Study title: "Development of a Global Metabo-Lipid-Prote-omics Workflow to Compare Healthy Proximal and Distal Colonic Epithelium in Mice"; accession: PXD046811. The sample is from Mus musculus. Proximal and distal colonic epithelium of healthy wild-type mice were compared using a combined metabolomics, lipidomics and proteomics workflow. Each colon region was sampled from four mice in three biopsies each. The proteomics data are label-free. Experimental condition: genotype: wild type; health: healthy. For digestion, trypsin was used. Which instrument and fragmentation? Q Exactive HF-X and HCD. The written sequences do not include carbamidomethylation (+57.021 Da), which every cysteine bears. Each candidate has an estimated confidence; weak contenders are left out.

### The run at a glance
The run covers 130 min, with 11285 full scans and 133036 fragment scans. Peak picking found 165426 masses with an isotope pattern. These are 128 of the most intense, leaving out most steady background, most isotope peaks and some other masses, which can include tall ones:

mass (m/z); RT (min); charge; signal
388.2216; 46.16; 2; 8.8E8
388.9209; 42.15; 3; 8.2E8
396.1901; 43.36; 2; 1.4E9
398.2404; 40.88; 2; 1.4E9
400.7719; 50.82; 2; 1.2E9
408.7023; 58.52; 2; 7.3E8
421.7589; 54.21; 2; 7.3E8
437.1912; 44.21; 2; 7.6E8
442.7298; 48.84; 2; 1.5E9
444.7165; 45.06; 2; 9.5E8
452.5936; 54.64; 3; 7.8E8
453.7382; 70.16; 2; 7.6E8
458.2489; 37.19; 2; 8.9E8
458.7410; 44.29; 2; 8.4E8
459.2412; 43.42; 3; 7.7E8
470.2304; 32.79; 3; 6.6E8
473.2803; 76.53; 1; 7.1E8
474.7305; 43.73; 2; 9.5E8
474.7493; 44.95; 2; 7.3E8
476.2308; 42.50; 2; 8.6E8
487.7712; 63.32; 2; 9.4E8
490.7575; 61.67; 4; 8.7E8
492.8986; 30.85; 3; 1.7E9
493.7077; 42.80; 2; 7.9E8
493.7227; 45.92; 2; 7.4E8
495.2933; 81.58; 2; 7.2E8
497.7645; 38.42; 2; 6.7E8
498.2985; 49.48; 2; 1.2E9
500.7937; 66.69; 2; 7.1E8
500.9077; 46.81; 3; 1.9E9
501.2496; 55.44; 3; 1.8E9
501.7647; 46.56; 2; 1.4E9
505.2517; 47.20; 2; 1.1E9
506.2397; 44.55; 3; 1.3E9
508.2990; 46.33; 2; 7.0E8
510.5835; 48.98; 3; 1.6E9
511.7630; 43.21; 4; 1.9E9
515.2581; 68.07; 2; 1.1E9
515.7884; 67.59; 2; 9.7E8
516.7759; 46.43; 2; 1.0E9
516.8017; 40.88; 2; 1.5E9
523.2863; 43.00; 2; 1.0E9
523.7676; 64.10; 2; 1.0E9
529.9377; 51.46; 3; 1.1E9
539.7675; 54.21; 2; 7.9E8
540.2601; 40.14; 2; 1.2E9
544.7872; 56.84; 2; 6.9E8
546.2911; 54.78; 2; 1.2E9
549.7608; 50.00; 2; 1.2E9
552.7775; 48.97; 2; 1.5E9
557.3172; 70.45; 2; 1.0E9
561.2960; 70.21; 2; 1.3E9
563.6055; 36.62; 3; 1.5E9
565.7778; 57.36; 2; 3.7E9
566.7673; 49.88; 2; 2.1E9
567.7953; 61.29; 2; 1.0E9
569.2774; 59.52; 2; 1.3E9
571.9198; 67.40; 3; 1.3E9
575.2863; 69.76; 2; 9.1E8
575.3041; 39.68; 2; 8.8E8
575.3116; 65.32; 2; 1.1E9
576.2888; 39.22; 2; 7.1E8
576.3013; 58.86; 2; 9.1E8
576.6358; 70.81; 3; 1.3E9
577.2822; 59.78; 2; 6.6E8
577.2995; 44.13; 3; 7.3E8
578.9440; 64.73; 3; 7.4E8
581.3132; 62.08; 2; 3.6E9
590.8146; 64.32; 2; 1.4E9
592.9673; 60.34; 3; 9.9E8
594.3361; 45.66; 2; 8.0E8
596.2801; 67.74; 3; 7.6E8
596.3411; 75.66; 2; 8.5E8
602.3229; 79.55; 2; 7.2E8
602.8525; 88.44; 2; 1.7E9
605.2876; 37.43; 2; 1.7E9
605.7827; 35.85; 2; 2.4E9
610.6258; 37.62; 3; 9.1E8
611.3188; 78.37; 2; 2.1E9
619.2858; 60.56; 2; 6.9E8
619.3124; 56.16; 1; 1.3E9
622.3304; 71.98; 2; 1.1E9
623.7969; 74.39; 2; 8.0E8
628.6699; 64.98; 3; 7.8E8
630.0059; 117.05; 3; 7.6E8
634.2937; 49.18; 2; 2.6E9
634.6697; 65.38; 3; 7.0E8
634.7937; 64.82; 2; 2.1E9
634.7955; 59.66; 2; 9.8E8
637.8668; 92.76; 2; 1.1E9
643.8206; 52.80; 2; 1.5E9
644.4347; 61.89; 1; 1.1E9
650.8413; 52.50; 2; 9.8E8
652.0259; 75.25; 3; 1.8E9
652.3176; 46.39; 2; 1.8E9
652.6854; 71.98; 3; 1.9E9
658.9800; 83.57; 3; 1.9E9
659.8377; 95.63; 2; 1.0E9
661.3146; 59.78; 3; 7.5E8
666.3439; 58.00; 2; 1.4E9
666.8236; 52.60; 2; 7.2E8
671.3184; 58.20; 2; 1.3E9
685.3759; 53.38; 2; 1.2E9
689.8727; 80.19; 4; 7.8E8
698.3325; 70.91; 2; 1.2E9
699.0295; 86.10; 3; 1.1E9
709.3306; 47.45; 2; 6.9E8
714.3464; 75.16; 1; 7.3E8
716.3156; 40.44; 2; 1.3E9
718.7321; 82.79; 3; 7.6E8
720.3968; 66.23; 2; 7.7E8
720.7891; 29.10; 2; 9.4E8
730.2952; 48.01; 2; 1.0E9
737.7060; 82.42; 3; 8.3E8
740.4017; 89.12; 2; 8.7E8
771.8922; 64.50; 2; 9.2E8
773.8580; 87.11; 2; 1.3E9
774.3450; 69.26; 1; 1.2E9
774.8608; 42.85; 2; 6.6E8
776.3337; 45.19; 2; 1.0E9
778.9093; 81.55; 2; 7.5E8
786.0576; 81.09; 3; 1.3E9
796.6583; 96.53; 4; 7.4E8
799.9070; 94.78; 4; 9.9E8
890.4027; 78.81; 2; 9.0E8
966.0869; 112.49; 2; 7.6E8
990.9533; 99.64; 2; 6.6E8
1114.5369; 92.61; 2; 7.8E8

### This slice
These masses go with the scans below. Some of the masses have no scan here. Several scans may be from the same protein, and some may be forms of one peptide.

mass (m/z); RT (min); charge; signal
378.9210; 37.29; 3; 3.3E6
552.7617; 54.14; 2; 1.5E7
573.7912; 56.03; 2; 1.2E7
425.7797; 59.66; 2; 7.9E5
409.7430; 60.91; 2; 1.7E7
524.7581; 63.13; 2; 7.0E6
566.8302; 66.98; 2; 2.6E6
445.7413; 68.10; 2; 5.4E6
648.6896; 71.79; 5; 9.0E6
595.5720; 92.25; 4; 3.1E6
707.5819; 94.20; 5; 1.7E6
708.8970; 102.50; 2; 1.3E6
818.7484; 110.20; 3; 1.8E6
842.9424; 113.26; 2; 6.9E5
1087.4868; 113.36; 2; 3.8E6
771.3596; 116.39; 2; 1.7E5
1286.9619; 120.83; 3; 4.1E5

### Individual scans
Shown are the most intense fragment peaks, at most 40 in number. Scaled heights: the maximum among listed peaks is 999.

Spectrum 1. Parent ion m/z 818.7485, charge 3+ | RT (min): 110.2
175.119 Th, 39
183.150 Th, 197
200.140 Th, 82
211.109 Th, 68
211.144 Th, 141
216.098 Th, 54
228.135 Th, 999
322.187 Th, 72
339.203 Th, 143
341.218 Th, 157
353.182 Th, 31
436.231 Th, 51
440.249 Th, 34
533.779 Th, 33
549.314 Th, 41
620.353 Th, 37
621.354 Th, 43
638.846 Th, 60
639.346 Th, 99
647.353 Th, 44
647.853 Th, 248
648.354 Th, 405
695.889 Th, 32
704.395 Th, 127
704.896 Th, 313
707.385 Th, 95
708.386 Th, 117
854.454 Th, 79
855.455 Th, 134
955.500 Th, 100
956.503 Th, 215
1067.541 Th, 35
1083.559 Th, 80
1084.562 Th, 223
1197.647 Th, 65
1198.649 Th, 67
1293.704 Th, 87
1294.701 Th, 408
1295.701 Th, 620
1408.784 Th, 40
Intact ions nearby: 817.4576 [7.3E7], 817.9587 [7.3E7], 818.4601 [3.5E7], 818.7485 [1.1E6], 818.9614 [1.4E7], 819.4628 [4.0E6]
Proposed sequence: unknown

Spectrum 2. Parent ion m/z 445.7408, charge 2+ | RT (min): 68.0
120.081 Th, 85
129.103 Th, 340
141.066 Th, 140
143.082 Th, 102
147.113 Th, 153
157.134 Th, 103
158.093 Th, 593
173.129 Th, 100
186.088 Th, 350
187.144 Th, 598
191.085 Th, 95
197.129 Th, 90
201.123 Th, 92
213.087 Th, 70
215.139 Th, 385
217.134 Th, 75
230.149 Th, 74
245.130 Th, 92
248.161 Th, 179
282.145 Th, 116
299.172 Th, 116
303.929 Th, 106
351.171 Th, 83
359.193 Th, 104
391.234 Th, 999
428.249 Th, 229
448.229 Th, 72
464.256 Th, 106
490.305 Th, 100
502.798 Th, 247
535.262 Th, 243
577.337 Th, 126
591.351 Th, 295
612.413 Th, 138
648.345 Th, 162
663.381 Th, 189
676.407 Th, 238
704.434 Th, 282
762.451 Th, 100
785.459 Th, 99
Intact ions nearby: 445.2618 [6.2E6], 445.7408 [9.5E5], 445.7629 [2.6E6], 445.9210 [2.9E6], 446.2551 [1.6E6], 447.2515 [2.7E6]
Proposed sequence: ELLSSWR (confidence 0.95)
Protein: Inter-alpha-trypsin inhibitor heavy chain H5 (Itih5, Q8BJD1)
Matched peaks: y1-NH3 = 158.093; a2 = 215.139; y4 = 535.262; y5 = 648.345; y3 = 448.229
Further peaks fit a co-eluting peptide: NAITVPFK [z=2] - y1 = 147.113; b2 = 186.088; b3 = 299.172; y3 = 391.234; y4 = 490.305; y5 = 591.351; y6 = 704.434

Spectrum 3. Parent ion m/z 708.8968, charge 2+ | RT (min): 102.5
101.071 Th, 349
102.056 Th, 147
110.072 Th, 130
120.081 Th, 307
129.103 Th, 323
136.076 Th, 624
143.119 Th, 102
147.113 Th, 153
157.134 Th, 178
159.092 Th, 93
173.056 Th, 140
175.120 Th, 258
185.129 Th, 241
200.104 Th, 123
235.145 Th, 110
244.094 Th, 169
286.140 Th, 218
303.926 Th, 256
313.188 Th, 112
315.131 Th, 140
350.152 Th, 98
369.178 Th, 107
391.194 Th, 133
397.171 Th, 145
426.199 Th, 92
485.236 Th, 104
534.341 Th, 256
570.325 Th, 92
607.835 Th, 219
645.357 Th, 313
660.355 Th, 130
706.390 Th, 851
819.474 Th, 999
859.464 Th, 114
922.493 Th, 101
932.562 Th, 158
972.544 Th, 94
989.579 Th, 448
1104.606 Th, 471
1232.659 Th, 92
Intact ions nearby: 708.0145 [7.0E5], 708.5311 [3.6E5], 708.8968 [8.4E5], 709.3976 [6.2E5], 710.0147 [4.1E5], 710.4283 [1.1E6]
Proposed sequence: IAQN(+0.98)GILGDFIVR (confidence 0.99)
Protein: Inter-alpha-trypsin inhibitor heavy chain H5 (Itih5, Q8BJD1)
Matched peaks: y7 = 819.474; y6 = 706.390; y10 = 1104.606; y9 = 989.579; imm(Q) = 101.071; imm(F) = 120.081; y1 = 175.120; y4 = 534.341; b2 = 185.129; y11-H2O(2+) = 607.835; internal-N(+0.98)GI = 286.140; a2 = 157.134; internal-QN(+0.98) = 244.094; y8 = 932.562; internal-N(+0.98)G = 173.056; internal-AQN(+0.98) = 315.131; internal-AQ = 200.104; b3 = 313.188; b5 = 485.236; y11 = 1232.659

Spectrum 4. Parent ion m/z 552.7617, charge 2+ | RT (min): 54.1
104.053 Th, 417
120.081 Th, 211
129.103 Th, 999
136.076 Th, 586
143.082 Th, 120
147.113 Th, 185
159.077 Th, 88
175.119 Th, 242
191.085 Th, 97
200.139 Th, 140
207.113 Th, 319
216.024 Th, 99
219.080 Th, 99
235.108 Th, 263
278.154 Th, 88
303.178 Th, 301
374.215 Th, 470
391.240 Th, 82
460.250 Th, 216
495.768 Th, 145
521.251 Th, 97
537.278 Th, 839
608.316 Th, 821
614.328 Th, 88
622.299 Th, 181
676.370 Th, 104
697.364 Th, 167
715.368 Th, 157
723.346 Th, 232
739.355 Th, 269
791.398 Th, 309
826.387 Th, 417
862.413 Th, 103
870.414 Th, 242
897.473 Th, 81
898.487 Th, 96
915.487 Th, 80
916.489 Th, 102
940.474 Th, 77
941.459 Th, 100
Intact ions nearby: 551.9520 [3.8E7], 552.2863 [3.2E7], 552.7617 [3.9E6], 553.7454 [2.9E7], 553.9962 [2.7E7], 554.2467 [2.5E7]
Proposed sequence: YAFTTVSCR (confidence 0.99)
Protein: Inter-alpha-trypsin inhibitor heavy chain H5 (Itih5, Q8BJD1)
Matched peaks: imm(Y) = 136.076; a2 = 207.113; b2 = 235.108; y7 = 870.414; y1 = 175.119; y6 = 723.346; imm(F) = 120.081; y5 = 622.299; y8 = 941.459; y4 = 521.251

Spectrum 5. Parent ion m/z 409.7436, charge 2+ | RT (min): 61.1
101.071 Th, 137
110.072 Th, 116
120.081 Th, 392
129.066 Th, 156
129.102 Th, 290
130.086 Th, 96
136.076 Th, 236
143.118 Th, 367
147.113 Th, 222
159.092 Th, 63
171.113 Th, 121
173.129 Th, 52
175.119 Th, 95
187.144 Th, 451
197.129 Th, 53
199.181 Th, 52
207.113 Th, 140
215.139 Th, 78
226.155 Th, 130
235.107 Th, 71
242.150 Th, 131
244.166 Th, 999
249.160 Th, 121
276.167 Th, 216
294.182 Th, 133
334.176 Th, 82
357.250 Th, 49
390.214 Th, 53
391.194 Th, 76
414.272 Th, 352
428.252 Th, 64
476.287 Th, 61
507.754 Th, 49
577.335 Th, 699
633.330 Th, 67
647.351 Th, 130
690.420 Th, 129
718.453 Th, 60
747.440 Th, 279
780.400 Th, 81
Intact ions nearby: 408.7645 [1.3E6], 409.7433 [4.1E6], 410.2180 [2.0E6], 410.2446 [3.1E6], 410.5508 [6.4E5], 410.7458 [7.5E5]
Proposed sequence: AGLYGLPK (confidence 0.99)
Protein: Fatty acid synthase (Fasn, P19096)
Matched peaks: y2 = 244.166; y5 = 577.335; internal-GL-CO = 143.118; y4 = 414.272; y1-H2O = 129.102; y7 = 747.440; imm(Y) = 136.076; y1 = 147.113; b2 = 129.066; a2 = 101.071; b3 = 242.150; y2-H2O = 226.155; y6 = 690.420; internal-GL = 171.113; y1-NH3 = 130.086; internal-GLY = 334.176; y3 = 357.250

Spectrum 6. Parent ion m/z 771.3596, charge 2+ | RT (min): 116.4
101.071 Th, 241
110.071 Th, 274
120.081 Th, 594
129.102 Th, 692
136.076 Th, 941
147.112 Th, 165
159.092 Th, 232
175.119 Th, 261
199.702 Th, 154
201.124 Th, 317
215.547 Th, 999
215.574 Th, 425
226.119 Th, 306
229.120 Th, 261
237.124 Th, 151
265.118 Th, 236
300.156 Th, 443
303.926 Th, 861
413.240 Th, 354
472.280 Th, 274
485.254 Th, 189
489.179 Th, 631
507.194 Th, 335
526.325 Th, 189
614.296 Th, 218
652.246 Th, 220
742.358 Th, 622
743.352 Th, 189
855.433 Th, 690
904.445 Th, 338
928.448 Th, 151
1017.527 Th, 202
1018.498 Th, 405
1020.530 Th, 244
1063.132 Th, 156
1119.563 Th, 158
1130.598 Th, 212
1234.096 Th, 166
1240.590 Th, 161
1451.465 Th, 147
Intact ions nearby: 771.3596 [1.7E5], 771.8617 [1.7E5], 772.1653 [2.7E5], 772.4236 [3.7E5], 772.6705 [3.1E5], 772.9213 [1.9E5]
Proposed sequence: CVYTYIQEFYR (confidence 0.99)
Protein: Isoform L2 of Smoothelin (Smtn, Q921U8-2) (or a close relative)
Matched peaks: imm(Y) = 136.076; y6 = 855.433; y5 = 742.358; imm(F) = 120.081; y7 = 1018.498; y1 = 175.119; imm(Q) = 101.071; y4 = 614.296; y3 = 485.254; y8 = 1119.563
Further peaks fit a co-eluting peptide: DLAILLGM(+15.99)LDPVEK [z=2] - y1 = 147.112; b2 = 229.120; b3 = 300.156; b4 = 413.240; y4 = 472.280; b5 = 526.325; y8 = 904.445; y9 = 1017.527

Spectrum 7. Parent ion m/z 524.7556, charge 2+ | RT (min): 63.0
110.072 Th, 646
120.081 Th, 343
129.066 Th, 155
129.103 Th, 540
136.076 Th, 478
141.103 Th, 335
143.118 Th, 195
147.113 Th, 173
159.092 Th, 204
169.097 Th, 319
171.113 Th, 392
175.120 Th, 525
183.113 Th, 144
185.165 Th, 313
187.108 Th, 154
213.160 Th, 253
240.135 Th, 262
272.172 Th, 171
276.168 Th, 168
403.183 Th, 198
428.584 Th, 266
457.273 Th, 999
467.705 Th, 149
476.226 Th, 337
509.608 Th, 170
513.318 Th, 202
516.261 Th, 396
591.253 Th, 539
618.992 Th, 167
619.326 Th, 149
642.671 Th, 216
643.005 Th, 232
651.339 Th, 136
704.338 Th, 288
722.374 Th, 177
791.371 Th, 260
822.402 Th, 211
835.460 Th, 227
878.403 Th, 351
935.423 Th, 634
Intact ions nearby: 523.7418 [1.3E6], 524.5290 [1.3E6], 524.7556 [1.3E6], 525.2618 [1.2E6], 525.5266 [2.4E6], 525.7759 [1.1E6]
Proposed sequence: LGSSLDWDR (confidence 0.99)
Protein: Valine--tRNA ligase (Vars1, Q9Z1Q9)
Matched peaks: y8 = 935.423; y4 = 591.253; y1 = 175.120; b2 = 171.113; y7 = 878.403; y3 = 476.226; y5 = 704.338; b3-H2O = 240.135; y6 = 791.371; imm(W) = 159.092; internal-SSLD = 403.183; a2 = 143.118

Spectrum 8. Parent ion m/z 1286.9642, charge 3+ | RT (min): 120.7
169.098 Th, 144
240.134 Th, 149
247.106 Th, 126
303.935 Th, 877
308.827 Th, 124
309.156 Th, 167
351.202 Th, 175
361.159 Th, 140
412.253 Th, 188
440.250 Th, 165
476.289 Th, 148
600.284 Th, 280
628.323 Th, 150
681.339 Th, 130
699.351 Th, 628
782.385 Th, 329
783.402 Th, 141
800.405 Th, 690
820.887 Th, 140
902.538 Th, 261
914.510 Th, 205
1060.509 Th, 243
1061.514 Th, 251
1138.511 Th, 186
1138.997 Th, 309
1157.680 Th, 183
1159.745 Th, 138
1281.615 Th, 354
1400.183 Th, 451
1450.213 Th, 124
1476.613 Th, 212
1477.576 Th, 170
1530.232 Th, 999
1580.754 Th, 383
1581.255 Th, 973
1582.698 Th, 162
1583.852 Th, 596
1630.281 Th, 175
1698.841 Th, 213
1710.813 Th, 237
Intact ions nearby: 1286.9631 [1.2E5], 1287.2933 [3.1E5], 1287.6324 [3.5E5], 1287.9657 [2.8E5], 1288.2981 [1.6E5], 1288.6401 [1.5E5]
Proposed sequence: APASLCVTPYPEPSECSWKDPEAEAALELALSITR (confidence 0.85)
Protein: Valine--tRNA ligase (Vars1, Q9Z1Q9)
Matched peaks: y27(2+) = 1530.232; y28(2+)+i = 1581.255; b8 = 800.405; b7 = 699.351; y15 = 1583.852; y25(2+) = 1400.183; y28(2+) = 1580.754; b8-H2O = 782.385; b6 = 600.284; y8 = 902.538; b10+i = 1061.514; b10 = 1060.509; a5 = 412.253; b20(2+) = 1138.511; y11 = 1157.680; y29(2+) = 1630.281; b4-H2O = 309.156; b5 = 440.250; b3 = 240.134; y4 = 476.289; b2 = 169.098; b7-H2O = 681.339

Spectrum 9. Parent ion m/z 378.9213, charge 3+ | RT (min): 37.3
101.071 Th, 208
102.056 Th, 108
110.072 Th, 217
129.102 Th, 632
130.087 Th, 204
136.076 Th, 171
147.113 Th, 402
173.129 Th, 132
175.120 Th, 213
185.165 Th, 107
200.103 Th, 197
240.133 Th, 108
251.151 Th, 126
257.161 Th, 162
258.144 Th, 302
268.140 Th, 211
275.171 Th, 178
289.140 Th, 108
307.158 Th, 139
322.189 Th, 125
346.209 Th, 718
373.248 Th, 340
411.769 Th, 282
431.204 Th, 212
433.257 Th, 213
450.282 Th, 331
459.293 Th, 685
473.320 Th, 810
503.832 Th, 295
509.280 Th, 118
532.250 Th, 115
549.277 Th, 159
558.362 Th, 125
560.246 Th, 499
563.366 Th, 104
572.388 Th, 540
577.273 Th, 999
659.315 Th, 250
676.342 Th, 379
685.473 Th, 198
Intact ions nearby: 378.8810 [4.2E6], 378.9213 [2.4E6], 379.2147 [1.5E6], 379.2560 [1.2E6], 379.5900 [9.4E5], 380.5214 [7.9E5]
Proposed sequence: KALHLVGLKR (confidence 0.99)
Protein: Fatty acid synthase (Fasn, P19096)
Matched peaks: y4 = 473.320; y5 = 572.388; parent-NH3(3+) = 373.248; b4 = 450.282; y9(2+) = 503.832; y7(2+) = 411.769; imm(H) = 110.072; b4-NH3 = 433.257; y1 = 175.120; y6 = 685.473; internal-ALH = 322.189; b5 = 563.366
Further peaks fit a co-eluting peptide: QRYEVLAQK [z=3] - y1 = 147.113; y2 = 275.171; y3 = 346.209; y4 = 459.293; y5 = 558.362; b4 = 577.273; b5 = 676.342

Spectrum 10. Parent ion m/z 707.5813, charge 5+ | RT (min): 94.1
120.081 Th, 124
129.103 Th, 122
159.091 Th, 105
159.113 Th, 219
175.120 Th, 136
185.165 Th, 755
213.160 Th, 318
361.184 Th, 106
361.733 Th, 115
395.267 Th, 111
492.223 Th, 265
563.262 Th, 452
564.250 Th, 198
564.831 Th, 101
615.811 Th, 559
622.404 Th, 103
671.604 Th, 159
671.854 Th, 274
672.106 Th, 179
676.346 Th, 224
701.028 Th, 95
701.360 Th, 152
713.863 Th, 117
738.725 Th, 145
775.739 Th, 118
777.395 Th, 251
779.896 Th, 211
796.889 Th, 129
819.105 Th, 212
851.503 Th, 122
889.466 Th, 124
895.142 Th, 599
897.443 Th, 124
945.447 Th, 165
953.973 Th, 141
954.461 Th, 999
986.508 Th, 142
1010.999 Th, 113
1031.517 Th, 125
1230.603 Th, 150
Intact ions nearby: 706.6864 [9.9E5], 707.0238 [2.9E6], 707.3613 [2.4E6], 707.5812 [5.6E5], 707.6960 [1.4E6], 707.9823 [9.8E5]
Proposed sequence: IPALLNTQPMLQLEYTATDRHPQALKDVQTK (confidence 0.60)
Protein: Fatty acid synthase (Fasn, P19096), if the peptide is right
Matched peaks: y23(3+) = 895.142; y21(3+) = 819.105; y18(3+)+i = 701.360; y19(3+) = 738.725; y17(2+) = 986.508; y1-H2O = 129.103; b8 = 851.503; b4 = 395.267; y18(3+) = 701.028
Further peaks fit a co-eluting peptide: VIDSLEDEKEALTLAMADR [z=3] - y1 = 175.120; b2 = 213.160; y3 = 361.184; y4 = 492.223; y5 = 563.262; y6 = 676.346; y7 = 777.395

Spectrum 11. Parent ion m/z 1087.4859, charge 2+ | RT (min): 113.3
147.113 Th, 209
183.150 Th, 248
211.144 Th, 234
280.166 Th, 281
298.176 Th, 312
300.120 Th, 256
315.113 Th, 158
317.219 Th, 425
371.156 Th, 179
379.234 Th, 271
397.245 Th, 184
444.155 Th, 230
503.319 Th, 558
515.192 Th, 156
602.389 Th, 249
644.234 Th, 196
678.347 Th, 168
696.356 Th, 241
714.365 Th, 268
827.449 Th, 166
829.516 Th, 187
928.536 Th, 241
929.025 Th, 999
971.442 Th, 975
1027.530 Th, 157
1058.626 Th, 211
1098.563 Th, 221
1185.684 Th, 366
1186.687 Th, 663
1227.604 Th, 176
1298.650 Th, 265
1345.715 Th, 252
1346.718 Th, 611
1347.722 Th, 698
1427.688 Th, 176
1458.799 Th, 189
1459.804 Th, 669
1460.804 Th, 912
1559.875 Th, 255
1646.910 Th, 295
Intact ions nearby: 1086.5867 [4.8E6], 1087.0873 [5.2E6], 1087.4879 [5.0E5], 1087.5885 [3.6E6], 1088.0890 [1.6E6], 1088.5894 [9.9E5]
Proposed sequence: MTPGCEAEAEAEALCFFIK (confidence 0.99)
Protein: Fatty acid synthase (Fasn, P19096)
Matched peaks: y17(2+) = 971.442; y5 = 714.365; y11 = 1298.650; y9 = 1098.563; y1 = 147.113; y10 = 1227.604; y12 = 1427.688; y6 = 827.449; y8 = 1027.530
Further peaks fit a co-eluting peptide: DTTPLSVLCGADIQVVSVGIK [z=2] - y3 = 317.219; y5 = 503.319; y6 = 602.389; y8 = 829.516; y12 = 1185.684; y13 = 1345.715; y14 = 1458.799

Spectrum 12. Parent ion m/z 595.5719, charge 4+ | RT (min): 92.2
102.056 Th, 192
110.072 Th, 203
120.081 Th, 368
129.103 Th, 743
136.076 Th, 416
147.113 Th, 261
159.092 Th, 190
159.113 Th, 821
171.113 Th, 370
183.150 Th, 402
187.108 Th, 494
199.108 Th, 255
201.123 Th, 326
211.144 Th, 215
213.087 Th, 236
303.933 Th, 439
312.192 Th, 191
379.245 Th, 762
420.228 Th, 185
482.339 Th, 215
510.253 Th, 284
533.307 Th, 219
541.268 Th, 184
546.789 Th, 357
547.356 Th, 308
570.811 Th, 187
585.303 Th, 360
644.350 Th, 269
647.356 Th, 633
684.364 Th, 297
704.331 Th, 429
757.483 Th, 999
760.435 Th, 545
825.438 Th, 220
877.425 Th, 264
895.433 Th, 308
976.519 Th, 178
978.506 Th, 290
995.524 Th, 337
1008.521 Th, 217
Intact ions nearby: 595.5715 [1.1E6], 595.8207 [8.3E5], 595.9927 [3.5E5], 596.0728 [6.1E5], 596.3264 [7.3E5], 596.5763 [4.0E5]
Proposed sequence: TPLLSDIRIDYPPDVVEHATK (confidence 0.90)
Protein: Inter-alpha-trypsin inhibitor heavy chain H5 (Itih5, Q8BJD1)
Matched peaks: y1-H2O = 129.103; imm(Y) = 136.076; a2 = 171.113; y5 = 585.303; y10(2+) = 546.789; y9 = 995.524; y6 = 684.364; y9-NH3 = 978.506; b11(2+) = 644.350; y1 = 147.113; b2 = 199.108; imm(H) = 110.072; imm(E) = 102.056; b3 = 312.192

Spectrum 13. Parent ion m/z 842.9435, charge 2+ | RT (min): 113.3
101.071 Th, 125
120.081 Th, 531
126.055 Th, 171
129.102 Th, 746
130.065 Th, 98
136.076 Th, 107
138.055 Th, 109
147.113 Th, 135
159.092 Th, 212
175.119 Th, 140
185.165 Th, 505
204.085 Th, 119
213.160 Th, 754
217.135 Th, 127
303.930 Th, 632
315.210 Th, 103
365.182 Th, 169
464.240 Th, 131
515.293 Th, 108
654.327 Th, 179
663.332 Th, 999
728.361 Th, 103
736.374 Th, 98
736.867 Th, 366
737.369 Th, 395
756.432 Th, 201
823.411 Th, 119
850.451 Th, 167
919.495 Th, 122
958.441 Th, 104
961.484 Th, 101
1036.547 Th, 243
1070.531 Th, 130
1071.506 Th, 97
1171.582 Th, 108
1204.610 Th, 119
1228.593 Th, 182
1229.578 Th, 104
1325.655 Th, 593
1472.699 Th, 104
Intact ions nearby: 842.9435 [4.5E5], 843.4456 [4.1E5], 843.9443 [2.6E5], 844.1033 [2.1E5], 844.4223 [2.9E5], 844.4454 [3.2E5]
Proposed sequence: VIFPGTGYLCLVW(+31.99)K (confidence 0.90)
Protein: Fatty acid synthase (Fasn, P19096)
Matched peaks: y11(2+) = 663.332; b2 = 213.160; y1-H2O = 129.102; y11 = 1325.655; imm(F) = 120.081; a2 = 185.165; y5 = 737.369; y12(2+) = 736.867; imm(W) = 159.092; y10 = 1228.593; y11-H2O(2+) = 654.327; y2 = 365.182; y6 = 850.451; y1 = 147.113; y8 = 1070.531; y9 = 1171.582; imm(Y) = 136.076

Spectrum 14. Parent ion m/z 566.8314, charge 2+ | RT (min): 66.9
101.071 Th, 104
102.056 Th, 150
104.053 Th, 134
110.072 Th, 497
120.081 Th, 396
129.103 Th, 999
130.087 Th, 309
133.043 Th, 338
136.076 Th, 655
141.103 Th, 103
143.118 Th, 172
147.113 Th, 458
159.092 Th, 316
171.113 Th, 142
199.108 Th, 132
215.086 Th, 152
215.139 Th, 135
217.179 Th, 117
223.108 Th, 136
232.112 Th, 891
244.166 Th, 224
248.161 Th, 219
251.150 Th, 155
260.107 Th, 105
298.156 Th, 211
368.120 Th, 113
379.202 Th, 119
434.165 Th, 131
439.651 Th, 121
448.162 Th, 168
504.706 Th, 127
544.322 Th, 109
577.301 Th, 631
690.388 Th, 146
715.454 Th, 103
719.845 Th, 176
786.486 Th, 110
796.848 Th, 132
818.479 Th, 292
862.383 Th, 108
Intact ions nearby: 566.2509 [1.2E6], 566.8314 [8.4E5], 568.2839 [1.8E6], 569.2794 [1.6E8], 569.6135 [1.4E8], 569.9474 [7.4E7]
Proposed sequence: WKAGLYGLPK (confidence 0.90)
Protein: Fatty acid synthase (Fasn, P19096)
Matched peaks: y1-H2O = 129.103; imm(Y) = 136.076; y1 = 147.113; imm(W) = 159.092; y1-NH3 = 130.087; y8 = 818.479; y2 = 244.166; b2-NH3 = 298.156

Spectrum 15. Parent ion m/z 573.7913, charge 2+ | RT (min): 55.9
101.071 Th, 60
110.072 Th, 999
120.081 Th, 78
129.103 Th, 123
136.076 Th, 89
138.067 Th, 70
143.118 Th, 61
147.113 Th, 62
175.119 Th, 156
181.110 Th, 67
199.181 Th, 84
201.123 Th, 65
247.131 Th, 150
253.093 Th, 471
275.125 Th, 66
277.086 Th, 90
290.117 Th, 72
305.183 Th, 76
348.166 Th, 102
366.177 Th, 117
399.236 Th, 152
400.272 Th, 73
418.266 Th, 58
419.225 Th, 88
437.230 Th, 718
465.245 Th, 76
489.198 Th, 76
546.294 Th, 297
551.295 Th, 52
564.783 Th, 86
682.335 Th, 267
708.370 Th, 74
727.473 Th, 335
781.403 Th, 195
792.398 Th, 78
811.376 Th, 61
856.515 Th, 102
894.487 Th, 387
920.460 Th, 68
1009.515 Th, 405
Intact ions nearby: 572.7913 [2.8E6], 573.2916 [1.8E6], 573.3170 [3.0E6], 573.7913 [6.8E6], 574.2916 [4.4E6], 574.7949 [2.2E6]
Proposed sequence: HDLVMNVYR (confidence 0.99)
Protein: Fatty acid synthase (Fasn, P19096)
Matched peaks: imm(H) = 110.072; b2 = 253.093; y8 = 1009.515; y7 = 894.487; y5 = 682.335; y6 = 781.403; y1 = 175.119; b3 = 366.177; b3-H2O = 348.166; imm(Y) = 136.076; parent-H2O(2+) = 564.783; b4 = 465.245; y4 = 551.295
Further peaks fit a co-eluting peptide: AAM(+15.99)EPIVISAK [z=2] - y1 = 147.113; b3 = 290.117; y3 = 305.183; y4 = 418.266; y7 = 727.473; y8 = 856.515

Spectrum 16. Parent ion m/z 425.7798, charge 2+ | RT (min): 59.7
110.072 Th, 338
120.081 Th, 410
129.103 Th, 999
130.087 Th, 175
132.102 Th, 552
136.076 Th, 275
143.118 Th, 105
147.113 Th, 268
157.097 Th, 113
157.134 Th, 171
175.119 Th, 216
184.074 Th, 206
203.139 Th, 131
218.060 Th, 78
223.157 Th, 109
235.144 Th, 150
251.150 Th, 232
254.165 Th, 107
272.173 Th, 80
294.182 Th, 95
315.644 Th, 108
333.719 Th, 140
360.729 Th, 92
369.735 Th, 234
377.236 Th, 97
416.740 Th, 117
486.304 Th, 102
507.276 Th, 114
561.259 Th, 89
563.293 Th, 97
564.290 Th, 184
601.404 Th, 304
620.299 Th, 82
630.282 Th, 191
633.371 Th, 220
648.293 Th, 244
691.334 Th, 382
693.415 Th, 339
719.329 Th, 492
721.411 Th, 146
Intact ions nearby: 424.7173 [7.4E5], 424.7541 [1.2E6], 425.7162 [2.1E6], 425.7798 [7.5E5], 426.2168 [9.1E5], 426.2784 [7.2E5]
Proposed sequence: ALHLVGLK (confidence 0.90)
Protein: Fatty acid synthase (Fasn, P19096)
Matched peaks: y1-H2O = 129.103; imm(H) = 110.072; y1 = 147.113; y1-NH3 = 130.087; a2 = 157.134; y6(2+) = 333.719

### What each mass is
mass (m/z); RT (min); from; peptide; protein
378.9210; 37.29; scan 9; KALHLVGLKR; Fasn
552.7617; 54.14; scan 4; YAFTTVSCR; Itih5
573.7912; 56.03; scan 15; HDLVMNVYR; Fasn
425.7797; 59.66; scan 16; ALHLVGLK; Fasn
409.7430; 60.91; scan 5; AGLYGLPK; Fasn
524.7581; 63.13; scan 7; LGSSLDWDR; Vars1
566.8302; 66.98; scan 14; WKAGLYGLPK; Fasn
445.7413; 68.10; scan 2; ELLSSWR; Itih5
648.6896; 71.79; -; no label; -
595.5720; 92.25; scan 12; TPLLSDIRIDYPPDVVEHATK; Itih5
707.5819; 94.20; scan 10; IPALLNTQPMLQLEYTATDRHPQALKDVQTK (uncertain); Fasn, if the peptide is right
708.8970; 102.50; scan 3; IAQN(+0.98)GILGDFIVR; Itih5
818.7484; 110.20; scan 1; no label; -
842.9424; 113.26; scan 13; VIFPGTGYLCLVW(+31.99)K; Fasn
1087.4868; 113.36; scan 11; MTPGCEAEAEAEALCFFIK; Fasn
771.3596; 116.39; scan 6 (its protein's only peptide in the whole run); CVYTYIQEFYR; Smtn (or a close relative) (rests on one peptide)
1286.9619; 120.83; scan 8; APASLCVTPYPEPSECSWKDPEAEAALELALSITR; Vars1

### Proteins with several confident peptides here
- Scans 2, 3, 4 and 12: 4 peptides of Inter-alpha-trypsin inhibitor heavy chain H5 (Itih5, Q8BJD1). These scans cover residues 64-72, 249-261, 480-500 and 584-590 of its 952 residues.
- Scans 5, 9, 11, 13, 14, 15 and 16: 7 peptides of Fatty acid synthase (Fasn, P19096). These scans cover residues 40-49, 884-897, 1378-1387, 1492-1500 and 2348-2366 of its 2504 residues. Scan 10 may belong here too.
- Scans 7 and 8: 2 peptides of Valine--tRNA ligase (Vars1, Q9Z1Q9). These scans cover residues 433-441 and 1081-1115 of its 1263 residues.